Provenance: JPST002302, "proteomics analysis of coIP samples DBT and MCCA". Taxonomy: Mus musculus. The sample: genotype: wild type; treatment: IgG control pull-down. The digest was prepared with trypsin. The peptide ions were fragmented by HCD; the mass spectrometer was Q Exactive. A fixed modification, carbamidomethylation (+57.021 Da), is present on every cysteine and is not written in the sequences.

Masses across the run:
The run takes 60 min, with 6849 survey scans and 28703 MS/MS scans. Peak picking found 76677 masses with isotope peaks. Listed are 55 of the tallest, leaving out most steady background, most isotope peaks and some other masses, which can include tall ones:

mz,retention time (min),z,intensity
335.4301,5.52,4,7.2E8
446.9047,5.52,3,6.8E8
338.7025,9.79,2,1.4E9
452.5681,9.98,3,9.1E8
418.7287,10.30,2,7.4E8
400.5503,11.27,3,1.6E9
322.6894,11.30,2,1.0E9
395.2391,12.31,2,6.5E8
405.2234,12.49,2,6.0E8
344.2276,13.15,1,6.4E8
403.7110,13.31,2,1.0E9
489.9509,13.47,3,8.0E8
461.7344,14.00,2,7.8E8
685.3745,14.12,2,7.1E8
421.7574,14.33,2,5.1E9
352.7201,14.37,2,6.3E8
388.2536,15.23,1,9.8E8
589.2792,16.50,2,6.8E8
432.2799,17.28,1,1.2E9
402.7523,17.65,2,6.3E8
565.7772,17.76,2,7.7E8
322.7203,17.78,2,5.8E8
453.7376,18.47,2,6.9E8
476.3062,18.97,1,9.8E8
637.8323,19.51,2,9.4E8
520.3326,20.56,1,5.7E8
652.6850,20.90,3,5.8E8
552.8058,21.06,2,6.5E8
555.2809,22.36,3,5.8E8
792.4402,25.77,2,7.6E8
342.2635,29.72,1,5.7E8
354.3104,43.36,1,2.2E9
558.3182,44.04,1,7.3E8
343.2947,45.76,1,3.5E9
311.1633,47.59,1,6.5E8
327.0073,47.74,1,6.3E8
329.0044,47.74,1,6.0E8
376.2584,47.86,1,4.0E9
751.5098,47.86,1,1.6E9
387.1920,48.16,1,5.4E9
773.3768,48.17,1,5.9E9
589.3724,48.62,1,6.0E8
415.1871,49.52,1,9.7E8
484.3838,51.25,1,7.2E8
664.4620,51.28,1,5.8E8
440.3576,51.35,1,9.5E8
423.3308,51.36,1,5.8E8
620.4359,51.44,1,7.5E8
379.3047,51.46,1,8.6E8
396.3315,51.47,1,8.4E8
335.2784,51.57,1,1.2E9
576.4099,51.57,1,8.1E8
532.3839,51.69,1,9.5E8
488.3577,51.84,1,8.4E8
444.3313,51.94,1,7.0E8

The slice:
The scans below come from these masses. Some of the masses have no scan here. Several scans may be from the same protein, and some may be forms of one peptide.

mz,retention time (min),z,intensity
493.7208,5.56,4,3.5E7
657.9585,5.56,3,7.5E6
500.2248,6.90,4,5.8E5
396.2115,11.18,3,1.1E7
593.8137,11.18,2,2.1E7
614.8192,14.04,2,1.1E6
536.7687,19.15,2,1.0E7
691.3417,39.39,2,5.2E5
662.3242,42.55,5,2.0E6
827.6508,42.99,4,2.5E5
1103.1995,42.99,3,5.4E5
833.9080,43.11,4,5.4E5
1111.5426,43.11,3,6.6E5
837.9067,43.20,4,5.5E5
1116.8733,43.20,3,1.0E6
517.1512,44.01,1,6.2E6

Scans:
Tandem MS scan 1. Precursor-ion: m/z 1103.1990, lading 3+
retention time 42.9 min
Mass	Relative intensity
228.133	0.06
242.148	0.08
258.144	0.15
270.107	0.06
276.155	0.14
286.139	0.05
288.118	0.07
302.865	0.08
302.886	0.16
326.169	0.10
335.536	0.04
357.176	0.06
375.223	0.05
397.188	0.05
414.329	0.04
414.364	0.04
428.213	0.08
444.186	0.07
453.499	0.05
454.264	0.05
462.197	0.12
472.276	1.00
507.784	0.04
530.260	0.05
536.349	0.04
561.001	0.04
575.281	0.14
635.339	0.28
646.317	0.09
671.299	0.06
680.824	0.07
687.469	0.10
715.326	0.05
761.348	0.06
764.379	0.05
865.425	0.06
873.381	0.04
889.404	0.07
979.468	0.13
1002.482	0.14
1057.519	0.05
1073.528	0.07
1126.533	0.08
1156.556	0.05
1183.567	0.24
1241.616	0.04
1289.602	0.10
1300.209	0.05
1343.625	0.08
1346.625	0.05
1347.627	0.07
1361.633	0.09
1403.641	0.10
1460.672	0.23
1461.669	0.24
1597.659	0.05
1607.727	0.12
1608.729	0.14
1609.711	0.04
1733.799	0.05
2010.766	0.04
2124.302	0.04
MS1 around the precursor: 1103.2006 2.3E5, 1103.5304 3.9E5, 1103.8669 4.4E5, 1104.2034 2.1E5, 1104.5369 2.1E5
Identified fragments:
276.155  y2 +EK
375.223  y3 +V
472.276  y4 +P
635.339  y5 +Y
764.379  y6 +E
865.425  y7 +T
979.468  y8 +N
1126.533  y9 +F
1183.567  y10 +G
1346.625  y11 +Y
1403.641  y12 +G
1460.672  y13 +G
1607.727  y14 +F
462.197  b5
575.281  b6 +I
646.317  b7 +A
761.348  b8 +N[+0.9840]
889.404  b9 +Q
1002.482  b10 +L
1073.528  b11 +A
1289.602  b13 +TD
258.144  y2-H2O
454.264  y4-H2O
444.186  b5-H2O
1156.556  b12-H2O
1343.625  b14-NH3
228.133  internal VQ
242.148  internal QL
270.107  internal ATD-H2O
286.139  internal GDI
288.118  internal ATD
326.169  internal PVE
357.176  internal N[+0.9840]QL
428.213  internal IAN[+0.9840]Q
1347.627  y11 iso1
1461.669  y13 iso1
1608.729  y14 iso1
First choice: AFAGDIAN[+0.9840]QLATDAVQIFGGYGFNTEYPVEK
Probability: 90%
Lower-ranked matches: AFAGDIANQ[+0.9840]LATDAVQIFGGYGFNTEYPVEK (5%)
The doubt is over which residue is modified.
Source protein: Medium-chain specific acyl-CoA dehydrogenase, mitochondrial (Acadm, P45952)

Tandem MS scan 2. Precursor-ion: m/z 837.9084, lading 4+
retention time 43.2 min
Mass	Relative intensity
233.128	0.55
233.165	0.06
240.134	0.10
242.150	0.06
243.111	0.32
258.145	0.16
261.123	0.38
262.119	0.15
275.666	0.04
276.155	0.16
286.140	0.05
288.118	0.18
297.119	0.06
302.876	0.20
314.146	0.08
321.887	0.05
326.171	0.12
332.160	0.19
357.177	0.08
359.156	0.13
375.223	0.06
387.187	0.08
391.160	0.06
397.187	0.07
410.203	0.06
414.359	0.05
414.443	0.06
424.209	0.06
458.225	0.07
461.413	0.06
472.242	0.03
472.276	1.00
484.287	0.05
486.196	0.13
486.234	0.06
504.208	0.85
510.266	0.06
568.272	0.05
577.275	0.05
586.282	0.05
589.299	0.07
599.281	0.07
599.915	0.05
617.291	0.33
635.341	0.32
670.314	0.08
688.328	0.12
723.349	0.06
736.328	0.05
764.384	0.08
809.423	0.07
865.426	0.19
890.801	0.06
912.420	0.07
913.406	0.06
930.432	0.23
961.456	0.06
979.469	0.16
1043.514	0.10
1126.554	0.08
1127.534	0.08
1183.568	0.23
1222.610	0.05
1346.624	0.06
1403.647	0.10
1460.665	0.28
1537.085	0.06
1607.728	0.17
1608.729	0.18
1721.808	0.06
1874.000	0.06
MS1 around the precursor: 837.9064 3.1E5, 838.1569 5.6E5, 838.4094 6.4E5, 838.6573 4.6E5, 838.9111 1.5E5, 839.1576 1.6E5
Relative to scan 1, this peptide measures about 41.03 Da heavier. Recurring here: that scan's y6, y7, y8, y10, y11, y12, y13 and y14. Shifted by that mass: scan 1's b9 to 930.432, b10 to 1043.514.
Identified fragments:
276.155  y2 +EK
375.223  y3 +V
472.276  y4 +P
635.341  y5 +Y
764.384  y6 +E
865.426  y7 +T
979.469  y8 +N
1183.568  y10 +GF
1346.624  y11 +Y
1403.647  y12 +G
1460.665  y13 +G
1607.728  y14 +F
261.123  b2 +[+42.0106]-AF
332.160  b3 +A
504.208  b5 +GD
617.291  b6 +I
688.328  b7 +A
930.432  b9 +NQ
1043.514  b10 +L
258.145  y2-H2O
424.209  y7-H2O++
961.456  y8-H2O
243.111  b2-H2O
314.146  b3-H2O
486.196  b5-H2O
599.281  b6-H2O
670.314  b7-H2O
912.420  b9-H2O
913.406  b9-NH3
233.128  a2
589.299  a6
242.150  internal QL
262.119  internal FN
286.140  internal GDI
288.118  internal ATD
326.171  internal PVE
357.177  internal AGDI
359.156  internal ATDA
387.187  internal TDAV
391.160  internal FAGD
1608.729  y14 iso1
First choice: [+42.0106]-AFAGDIANQLATDAVQIFGGYGFNTEYPVEK
Probability: 90%
Source protein: Medium-chain specific acyl-CoA dehydrogenase, mitochondrial (Acadm, P45952)

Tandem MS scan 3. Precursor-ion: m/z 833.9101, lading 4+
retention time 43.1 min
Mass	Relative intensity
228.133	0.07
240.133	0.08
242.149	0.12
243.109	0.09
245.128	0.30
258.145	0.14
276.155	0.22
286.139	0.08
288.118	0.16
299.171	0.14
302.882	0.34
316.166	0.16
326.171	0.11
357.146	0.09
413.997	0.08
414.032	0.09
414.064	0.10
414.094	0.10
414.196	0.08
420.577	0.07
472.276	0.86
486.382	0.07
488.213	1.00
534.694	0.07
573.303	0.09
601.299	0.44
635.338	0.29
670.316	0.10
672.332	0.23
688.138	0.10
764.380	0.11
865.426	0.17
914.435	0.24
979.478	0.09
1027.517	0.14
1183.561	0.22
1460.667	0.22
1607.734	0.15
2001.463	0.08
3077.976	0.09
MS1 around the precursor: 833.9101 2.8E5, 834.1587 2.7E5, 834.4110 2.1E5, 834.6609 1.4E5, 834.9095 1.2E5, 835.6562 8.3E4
Compared with scan 2, this peptide measures about 15.99 Da lighter. Recurring here: that scan's y4, y5, y6, y7, y8, y10, y13 and y14. Shifted by that mass: scan 2's b2 to 245.128, b3 to 316.166, b5 to 488.213, b6 to 601.299, b7 to 672.332.
Identified fragments:
276.155  y2 +EK
472.276  y4 +PV
635.338  y5 +Y
764.380  y6 +E
865.426  y7 +T
979.478  y8 +N
1183.561  y10 +GF
1460.667  y13 +GGY
1607.734  y14 +F
245.128  b2 +[+26.0157]-AF
316.166  b3 +A
488.213  b5 +GD
601.299  b6 +I
672.332  b7 +A
914.435  b9 +NQ
1027.517  b10 +L
258.145  y2-H2O
573.303  a6
228.133  internal VQ
242.149  internal QL
243.109  internal NQ
286.139  internal GDI
288.118  internal ATD
299.171  internal IAN
326.171  internal PVE
414.196  internal DIAN
First choice: [+26.0157]-AFAGDIANQLATDAVQIFGGYGFNTEYPVEK
Probability: 90%
Source protein: Medium-chain specific acyl-CoA dehydrogenase, mitochondrial (Acadm, P45952)

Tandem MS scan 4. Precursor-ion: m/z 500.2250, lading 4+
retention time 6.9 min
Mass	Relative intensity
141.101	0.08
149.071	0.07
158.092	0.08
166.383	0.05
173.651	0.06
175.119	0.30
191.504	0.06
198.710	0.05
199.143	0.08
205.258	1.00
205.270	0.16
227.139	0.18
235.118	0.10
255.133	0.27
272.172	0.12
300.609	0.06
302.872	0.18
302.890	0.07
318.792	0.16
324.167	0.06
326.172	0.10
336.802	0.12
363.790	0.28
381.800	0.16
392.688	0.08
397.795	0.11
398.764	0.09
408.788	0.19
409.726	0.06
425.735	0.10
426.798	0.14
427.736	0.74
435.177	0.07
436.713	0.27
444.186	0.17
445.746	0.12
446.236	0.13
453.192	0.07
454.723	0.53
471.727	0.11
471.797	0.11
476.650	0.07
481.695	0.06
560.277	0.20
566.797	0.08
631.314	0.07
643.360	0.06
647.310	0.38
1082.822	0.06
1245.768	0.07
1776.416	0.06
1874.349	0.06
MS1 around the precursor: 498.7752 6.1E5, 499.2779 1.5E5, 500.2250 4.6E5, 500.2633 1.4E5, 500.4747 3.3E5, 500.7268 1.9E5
Identified fragments:
175.119  y1 +R
272.172  y2 +P
446.236  y4 +SS
560.277  y5 +N
647.310  y6 +S
255.133  b2 +[+26.0157]-ID
326.172  b3 +A
392.688  b7++
158.092  y1-NH3
227.139  a2
First choice: [+26.0157]-IDASKNEEDEGHSNSSPR
Probability: 40%
Source protein: Heterogeneous nuclear ribonucleoprotein D0 (Hnrnpd, Q60668), if the peptide is right

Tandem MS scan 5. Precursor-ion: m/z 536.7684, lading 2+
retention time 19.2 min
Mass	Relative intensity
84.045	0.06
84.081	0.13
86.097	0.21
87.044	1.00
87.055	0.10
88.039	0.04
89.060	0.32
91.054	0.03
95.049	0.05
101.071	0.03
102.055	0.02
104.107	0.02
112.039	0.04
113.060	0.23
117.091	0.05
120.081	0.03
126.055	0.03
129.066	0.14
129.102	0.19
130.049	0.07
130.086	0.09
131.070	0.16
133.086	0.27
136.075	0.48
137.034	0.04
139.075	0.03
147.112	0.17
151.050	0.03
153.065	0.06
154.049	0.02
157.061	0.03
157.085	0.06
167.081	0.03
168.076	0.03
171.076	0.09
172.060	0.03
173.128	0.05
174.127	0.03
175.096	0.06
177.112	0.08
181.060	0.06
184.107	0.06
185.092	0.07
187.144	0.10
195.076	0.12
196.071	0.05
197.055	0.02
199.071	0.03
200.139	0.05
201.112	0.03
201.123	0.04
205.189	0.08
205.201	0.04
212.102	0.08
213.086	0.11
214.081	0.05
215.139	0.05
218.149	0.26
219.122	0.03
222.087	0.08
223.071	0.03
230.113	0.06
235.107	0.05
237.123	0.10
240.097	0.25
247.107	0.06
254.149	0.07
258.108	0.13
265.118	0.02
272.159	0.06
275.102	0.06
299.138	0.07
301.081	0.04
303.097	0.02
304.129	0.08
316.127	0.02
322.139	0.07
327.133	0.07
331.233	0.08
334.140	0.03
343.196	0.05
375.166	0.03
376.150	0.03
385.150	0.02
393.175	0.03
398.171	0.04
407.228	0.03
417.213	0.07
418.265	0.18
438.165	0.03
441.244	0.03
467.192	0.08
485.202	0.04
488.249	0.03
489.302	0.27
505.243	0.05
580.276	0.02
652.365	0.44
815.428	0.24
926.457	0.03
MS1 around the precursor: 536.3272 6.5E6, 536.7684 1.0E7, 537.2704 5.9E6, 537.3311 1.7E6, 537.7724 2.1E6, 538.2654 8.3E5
Identified fragments:
147.112  y1 +K
218.149  y2 +A
331.233  y3 +I
418.265  y4 +S
489.302  y5 +A
652.365  y6 +Y
815.428  y7 +Y
157.061  b1 +[+42.0106]-N
258.108  b2 +T
129.102  y1-H2O
130.086  y1-NH3
200.139  y2-H2O
201.123  y2-NH3
240.097  b2-H2O
129.066  a1
230.113  a2
393.175  a3
254.149  internal ASI-H2O
272.159  internal ASI
304.129  internal YAS-H2O
322.139  internal YAS
343.196  internal ASIA
398.171  internal YYA
485.202  internal YYAS
84.081  imm. K-NH3
86.097  imm. L/I
87.055  imm. N
136.075  imm. Y
First choice: [+42.0106]-NTYYASIAK
Probability: 90%
Source protein: Medium-chain specific acyl-CoA dehydrogenase, mitochondrial (Acadm, P45952)

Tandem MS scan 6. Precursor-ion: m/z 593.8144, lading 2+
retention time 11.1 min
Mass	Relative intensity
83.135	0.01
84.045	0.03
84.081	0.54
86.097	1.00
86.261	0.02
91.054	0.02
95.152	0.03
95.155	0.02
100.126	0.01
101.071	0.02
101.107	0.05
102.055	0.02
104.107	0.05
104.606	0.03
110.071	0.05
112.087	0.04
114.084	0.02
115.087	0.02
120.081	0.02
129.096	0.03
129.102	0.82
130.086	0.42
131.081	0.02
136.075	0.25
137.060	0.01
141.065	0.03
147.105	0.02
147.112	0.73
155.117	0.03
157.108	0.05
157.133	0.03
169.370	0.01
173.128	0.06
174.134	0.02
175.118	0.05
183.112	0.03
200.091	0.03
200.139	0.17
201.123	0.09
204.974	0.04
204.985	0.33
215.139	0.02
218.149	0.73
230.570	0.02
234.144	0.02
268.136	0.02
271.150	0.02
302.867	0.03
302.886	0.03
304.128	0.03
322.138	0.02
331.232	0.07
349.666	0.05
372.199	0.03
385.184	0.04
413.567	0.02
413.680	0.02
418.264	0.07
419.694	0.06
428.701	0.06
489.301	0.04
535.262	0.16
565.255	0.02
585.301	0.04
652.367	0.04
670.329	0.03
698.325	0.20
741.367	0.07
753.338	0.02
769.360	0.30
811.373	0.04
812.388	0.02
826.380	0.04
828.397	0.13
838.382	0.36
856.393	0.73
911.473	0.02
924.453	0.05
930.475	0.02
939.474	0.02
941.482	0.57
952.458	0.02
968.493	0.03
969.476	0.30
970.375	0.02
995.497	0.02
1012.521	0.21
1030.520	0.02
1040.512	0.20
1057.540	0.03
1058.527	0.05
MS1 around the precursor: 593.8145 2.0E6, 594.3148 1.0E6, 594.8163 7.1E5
Against scan 5, the neutral mass is about 114.09 Da heavier. Recurring here: scan 5's y1, y2, y3, y4, y5 and y6. Moved by the same mass: scan 5's b1 to 271.150 (b2 here), b2 to 372.199 (b3 here).
Identified fragments:
147.112  y1 +K
218.149  y2 +A
331.232  y3 +I
418.264  y4 +S
489.301  y5 +A
652.367  y6 +Y
1030.520  y9 +NTY
271.150  b2 +RN
372.199  b3 +T
535.262  b4 +Y
698.325  b5 +Y
349.666  b5++
769.360  b6 +A
385.184  b6++
856.393  b7 +S
428.701  b7++
969.476  b8 +I
1040.512  b9 +A
129.102  y1-H2O
130.086  y1-NH3
200.139  y2-H2O
201.123  y2-NH3
838.382  b7-H2O
419.694  b7-H2O++
952.458  b8-NH3
670.329  a5
741.367  a6
828.397  a7
941.482  a8
1012.521  a9
585.301  prec-NH3++
304.128  internal YAS-H2O
322.138  internal YAS
84.081  imm. K-NH3
86.097  imm. L/I
101.107  imm. K
112.087  imm. R-NH3
136.075  imm. Y
First choice: RNTYYASIAK
Probability: 99%
Source protein: Medium-chain specific acyl-CoA dehydrogenase, mitochondrial (Acadm, P45952)

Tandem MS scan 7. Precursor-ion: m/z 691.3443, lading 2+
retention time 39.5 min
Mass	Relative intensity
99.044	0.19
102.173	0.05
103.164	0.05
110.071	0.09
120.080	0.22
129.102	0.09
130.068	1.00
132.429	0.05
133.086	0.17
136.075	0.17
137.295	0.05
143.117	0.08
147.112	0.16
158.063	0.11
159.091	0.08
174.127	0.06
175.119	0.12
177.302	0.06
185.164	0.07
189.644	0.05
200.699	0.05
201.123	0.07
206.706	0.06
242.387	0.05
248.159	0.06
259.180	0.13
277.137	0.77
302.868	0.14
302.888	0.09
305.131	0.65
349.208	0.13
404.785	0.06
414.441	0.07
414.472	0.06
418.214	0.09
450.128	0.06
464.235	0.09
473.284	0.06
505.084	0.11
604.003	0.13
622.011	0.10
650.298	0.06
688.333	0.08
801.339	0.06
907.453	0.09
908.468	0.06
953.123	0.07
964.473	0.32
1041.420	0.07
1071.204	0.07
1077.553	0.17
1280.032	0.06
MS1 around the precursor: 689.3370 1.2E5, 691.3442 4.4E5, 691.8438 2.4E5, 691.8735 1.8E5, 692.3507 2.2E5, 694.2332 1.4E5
Identified fragments:
147.112  y1 +K
248.159  y2 +T
349.208  y3 +T
464.235  y4 +D
907.453  y8
964.473  y9 +G
1077.553  y10 +I
158.063  b1 +[+26.0157]-M
305.131  b2 +F
418.214  b3 +I
129.102  y1-H2O
130.068  a1
277.137  a2
201.123  internal LS
120.080  imm. F
159.091  imm. W
First choice: [+26.0157]-MFIGGLSWDTTK
Probability: 85%
Source protein: Heterogeneous nuclear ribonucleoprotein D0 (Hnrnpd, Q60668)

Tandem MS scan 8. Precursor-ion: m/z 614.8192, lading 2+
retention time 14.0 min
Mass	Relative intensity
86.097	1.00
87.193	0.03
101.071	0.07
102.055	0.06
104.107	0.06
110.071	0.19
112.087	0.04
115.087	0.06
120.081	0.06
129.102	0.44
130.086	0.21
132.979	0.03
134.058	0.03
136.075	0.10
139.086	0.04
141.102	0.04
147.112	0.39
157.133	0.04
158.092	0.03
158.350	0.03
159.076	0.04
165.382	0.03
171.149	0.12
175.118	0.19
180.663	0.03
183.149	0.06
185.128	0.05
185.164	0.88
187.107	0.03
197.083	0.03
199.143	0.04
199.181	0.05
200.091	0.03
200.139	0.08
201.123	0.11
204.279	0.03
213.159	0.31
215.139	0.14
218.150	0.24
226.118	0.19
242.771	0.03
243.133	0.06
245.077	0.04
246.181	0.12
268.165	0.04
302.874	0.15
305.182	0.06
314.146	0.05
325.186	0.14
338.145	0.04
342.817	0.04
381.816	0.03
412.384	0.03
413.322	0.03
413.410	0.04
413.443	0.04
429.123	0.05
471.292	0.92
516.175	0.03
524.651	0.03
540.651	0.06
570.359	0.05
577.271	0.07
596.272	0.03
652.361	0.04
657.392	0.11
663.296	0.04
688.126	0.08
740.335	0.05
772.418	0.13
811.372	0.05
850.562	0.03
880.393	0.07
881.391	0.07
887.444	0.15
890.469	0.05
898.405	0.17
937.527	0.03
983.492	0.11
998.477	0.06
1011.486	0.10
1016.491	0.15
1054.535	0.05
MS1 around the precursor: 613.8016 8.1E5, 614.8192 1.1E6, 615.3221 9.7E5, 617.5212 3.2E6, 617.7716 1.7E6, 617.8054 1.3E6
Against scan 6, this peptide measures about 42.01 Da heavier. Shared peaks include that scan's y1, y2 and y6. Moved by the same mass: that scan's b4 to 577.271, b5 to 740.335, b6 to 811.372, b7 to 898.405, b8 to 1011.486.
Identified fragments:
147.112  y1 +K
218.150  y2 +A
652.361  y6
577.271  b4
740.335  b5 +Y
811.372  b6 +A
898.405  b7 +S
1011.486  b8 +I
129.102  y1-H2O
130.086  y1-NH3
200.139  y2-H2O
201.123  y2-NH3
471.292  y5-H2O
880.393  b7-H2O
983.492  a8
86.097  imm. L/I
112.087  imm. R-NH3
136.075  imm. Y
881.391  b7-H2O iso1
First choice: [+42.0106]-RNTYYASIAK
Probability: 50%
Source protein: Medium-chain specific acyl-CoA dehydrogenase, mitochondrial (Acadm, P45952), if the peptide is right

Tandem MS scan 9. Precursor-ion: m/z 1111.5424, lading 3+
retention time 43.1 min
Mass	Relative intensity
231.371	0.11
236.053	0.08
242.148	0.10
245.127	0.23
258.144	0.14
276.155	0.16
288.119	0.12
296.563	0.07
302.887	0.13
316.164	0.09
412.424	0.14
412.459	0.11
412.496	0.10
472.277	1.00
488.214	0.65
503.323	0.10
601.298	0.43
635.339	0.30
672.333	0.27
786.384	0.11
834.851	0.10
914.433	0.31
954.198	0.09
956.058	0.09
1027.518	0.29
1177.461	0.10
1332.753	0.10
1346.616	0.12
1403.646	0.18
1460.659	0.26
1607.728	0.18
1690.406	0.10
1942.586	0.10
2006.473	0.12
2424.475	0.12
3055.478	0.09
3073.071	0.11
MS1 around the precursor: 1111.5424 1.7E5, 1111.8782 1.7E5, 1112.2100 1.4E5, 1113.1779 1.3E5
Same neutral mass as scan 3, at another charge and at about the same time. Shared peaks include scan 3's b7, b9, b10, y2, y4, y5, y13 and y14.
Identified fragments:
276.155  y2 +EK
472.277  y4 +PV
635.339  y5 +Y
1346.616  y11
1403.646  y12 +G
1460.659  y13 +G
1607.728  y14 +F
245.127  b2 +[+26.0157]-AF
316.164  b3 +A
488.214  b5 +GD
601.298  b6 +I
672.333  b7 +A
786.384  b8 +N
914.433  b9 +Q
1027.518  b10 +L
258.144  y2-H2O
242.148  internal QL
288.119  internal ATD
First choice: [+26.0157]-AFAGDIANQLATDAVQIFGGYGFNTEYPVEK
Probability: 90%
Source protein: Medium-chain specific acyl-CoA dehydrogenase, mitochondrial (Acadm, P45952)

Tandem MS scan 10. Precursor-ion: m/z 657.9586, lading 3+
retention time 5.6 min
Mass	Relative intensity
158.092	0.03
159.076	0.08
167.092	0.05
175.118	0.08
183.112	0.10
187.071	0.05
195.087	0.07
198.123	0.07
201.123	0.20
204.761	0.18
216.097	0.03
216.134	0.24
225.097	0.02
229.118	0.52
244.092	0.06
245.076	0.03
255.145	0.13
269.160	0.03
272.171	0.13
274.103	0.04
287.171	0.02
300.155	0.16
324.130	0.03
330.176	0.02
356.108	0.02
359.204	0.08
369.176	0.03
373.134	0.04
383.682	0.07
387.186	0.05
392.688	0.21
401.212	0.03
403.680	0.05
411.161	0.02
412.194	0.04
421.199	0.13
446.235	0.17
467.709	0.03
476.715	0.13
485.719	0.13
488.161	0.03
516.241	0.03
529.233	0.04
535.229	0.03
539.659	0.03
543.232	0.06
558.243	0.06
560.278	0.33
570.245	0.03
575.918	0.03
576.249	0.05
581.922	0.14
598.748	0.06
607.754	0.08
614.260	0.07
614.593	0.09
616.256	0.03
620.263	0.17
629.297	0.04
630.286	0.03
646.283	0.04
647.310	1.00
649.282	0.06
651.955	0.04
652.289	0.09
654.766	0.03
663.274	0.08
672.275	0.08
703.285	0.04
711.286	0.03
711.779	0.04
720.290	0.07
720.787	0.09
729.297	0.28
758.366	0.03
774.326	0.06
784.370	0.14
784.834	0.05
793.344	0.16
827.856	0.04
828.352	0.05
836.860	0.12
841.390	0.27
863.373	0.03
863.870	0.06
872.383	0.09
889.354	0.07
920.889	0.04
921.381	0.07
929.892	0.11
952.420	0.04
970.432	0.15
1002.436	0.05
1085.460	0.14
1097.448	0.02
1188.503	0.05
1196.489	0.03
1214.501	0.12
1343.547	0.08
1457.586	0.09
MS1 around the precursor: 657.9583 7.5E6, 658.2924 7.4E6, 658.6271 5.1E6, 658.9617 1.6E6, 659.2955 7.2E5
Identified fragments:
175.118  y1 +R
272.171  y2 +P
359.204  y3 +S
446.235  y4 +S
560.278  y5 +N
647.310  y6 +S
784.370  y7 +H
392.688  y7++
841.390  y8 +G
421.199  y8++
970.432  y9 +E
485.719  y9++
1085.460  y10 +D
543.232  y10++
1214.501  y11 +E
607.754  y11++
1343.547  y12 +E
672.275  y12++
1457.586  y13 +N
729.297  y13++
793.344  y14++ +K
836.860  y15++ +S
558.243  y15+++
872.383  y16++ +A
581.922  y16+++
929.892  y17++ +D
620.263  y17+++
229.118  b2 +ID
300.155  b3 +A
387.186  b4 +S
758.366  b7 +KNE
1002.436  b9 +ED
1188.503  b11 +EG
158.092  y1-NH3
255.145  y2-NH3
629.297  y6-H2O
630.286  y6-NH3
383.682  y7-H2O++
412.194  y8-H2O++
952.420  y9-H2O
476.715  y9-H2O++
1196.489  y11-H2O
598.748  y11-H2O++
720.290  y13-H2O++
720.787  y13-NH3++
784.834  y14-NH3++
827.856  y15-H2O++
828.352  y15-NH3++
863.373  y16-H2O++
863.870  y16-NH3++
920.889  y17-H2O++
921.381  y17-NH3++
369.176  b4-H2O
654.766  b12-NH3++
201.123  a2
651.955  prec-H2O+++
652.289  prec-NH3+++
159.076  internal AS
167.092  internal GH-CO
187.071  internal DA
195.087  internal GH
198.123  internal SK-H2O
216.097  internal NE-CO
216.134  internal SK
225.097  internal HS
244.092  internal NE
245.076  internal ED
269.160  internal ASK-H2O
274.103  internal DAS
287.171  internal ASK
324.130  internal EGH
330.176  internal SKN
373.134  internal NEE
401.212  internal ASKN
411.161  internal EGHS
488.161  internal NEED
First choice: IDASKNEEDEGHSNSSPR
Probability: 99%
Source protein: Heterogeneous nuclear ribonucleoprotein D0 (Hnrnpd, Q60668)

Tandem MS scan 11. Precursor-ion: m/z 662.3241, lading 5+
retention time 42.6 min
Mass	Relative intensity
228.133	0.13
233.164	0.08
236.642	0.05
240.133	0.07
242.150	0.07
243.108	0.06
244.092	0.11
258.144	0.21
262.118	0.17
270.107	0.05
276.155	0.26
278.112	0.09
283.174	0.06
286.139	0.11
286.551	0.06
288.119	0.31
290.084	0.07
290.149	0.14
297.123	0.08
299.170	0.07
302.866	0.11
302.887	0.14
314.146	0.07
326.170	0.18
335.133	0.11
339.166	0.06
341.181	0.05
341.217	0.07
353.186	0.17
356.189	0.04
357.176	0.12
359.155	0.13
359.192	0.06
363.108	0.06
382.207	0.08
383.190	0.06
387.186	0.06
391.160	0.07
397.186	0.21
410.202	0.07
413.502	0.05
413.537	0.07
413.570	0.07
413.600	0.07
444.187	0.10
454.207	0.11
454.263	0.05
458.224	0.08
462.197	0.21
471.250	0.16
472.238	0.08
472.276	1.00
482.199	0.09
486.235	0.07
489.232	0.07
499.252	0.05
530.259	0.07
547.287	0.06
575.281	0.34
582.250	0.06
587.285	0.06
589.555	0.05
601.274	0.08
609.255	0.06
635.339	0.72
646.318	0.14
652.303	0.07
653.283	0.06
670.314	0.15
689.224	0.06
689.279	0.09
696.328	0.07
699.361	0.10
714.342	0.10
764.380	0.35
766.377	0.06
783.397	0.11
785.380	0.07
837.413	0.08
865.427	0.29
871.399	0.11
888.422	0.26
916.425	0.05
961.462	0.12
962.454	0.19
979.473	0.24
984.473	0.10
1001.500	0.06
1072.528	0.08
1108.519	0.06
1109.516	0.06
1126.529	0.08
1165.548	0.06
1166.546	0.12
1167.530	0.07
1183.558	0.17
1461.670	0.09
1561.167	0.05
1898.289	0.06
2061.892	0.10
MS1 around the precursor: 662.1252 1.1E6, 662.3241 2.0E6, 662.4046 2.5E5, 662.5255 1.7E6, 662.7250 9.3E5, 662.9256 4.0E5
Identified fragments:
276.155  y2 +EK
472.276  y4 +PV
236.642  y4++
635.339  y5 +Y
764.380  y6 +E
865.427  y7 +T
979.473  y8 +N
1126.529  y9 +F
1183.558  y10 +G
290.149  b3 +AFA
462.197  b5 +GD
575.281  b6 +I
646.318  b7 +A
888.422  b9 +NQ
1001.500  b10 +L
258.144  y2-H2O
454.263  y4-H2O
961.462  y8-H2O
1108.519  y9-H2O
1109.516  y9-NH3
1165.548  y10-H2O
916.425  y16-NH3++
444.187  b5-H2O
871.399  b9-NH3
984.473  b10-NH3
547.287  a6
228.133  internal VQ
242.150  internal QL
243.108  internal NQ
244.092  internal AGD
262.118  internal FN
270.107  internal ATD-H2O
278.112  internal GGY
286.139  internal GDI
288.119  internal ATD
299.170  internal IAN
314.146  internal ANQ
326.170  internal PVE
335.133  internal GGYG
341.217  internal VQI
356.189  internal NQL
357.176  internal AGDI
359.155  internal ATDA
387.186  internal TDAV
391.160  internal FAGD
482.199  internal YGFN
489.232  internal EYPV
1166.546  y10-H2O iso1
First choice: AFAGDIANQLATDAVQIFGGYGFNTEYPVEK with an M+1 precursor
Probability: 98%
Source protein: Medium-chain specific acyl-CoA dehydrogenase, mitochondrial (Acadm, P45952)

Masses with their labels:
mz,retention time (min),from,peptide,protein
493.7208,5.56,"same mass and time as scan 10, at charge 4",IDASKNEEDEGHSNSSPR,Hnrnpd
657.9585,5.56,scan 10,IDASKNEEDEGHSNSSPR,Hnrnpd
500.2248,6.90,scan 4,[+26.0157]-IDASKNEEDEGHSNSSPR (only a guess),"Hnrnpd, if the peptide is right"
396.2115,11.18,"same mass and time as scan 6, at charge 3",RNTYYASIAK,Acadm
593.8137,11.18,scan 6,RNTYYASIAK,Acadm
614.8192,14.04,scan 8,[+42.0106]-RNTYYASIAK (uncertain),"Acadm, if the peptide is right"
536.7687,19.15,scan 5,[+42.0106]-NTYYASIAK,Acadm
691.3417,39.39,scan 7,[+26.0157]-MFIGGLSWDTTK,Hnrnpd
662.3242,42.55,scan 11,AFAGDIANQLATDAVQIFGGYGFNTEYPVEK with an M+1 precursor,Acadm
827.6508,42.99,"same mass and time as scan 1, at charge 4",AFAGDIAN[+0.9840]QLATDAVQIFGGYGFNTEYPVEK (site uncertain),Acadm
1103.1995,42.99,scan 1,AFAGDIAN[+0.9840]QLATDAVQIFGGYGFNTEYPVEK (site uncertain),Acadm
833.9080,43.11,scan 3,[+26.0157]-AFAGDIANQLATDAVQIFGGYGFNTEYPVEK,Acadm
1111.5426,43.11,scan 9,[+26.0157]-AFAGDIANQLATDAVQIFGGYGFNTEYPVEK,Acadm
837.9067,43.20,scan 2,[+42.0106]-AFAGDIANQLATDAVQIFGGYGFNTEYPVEK,Acadm
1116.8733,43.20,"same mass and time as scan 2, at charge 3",[+42.0106]-AFAGDIANQLATDAVQIFGGYGFNTEYPVEK,Acadm
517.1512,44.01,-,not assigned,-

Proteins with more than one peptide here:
- Scans 1, 2, 3, 5, 6, 9 and 11: 3 peptides of Medium-chain specific acyl-CoA dehydrogenase, mitochondrial (Acadm, P45952). These scans cover residues 349-389 of its 421 residues. Scan 8 may belong here too.
- Scans 7 and 10: 2 peptides of Heterogeneous nuclear ribonucleoprotein D0 (Hnrnpd, Q60668). These scans cover residues 68-85 and 99-110 of its 355 residues. Scan 4 may belong here too.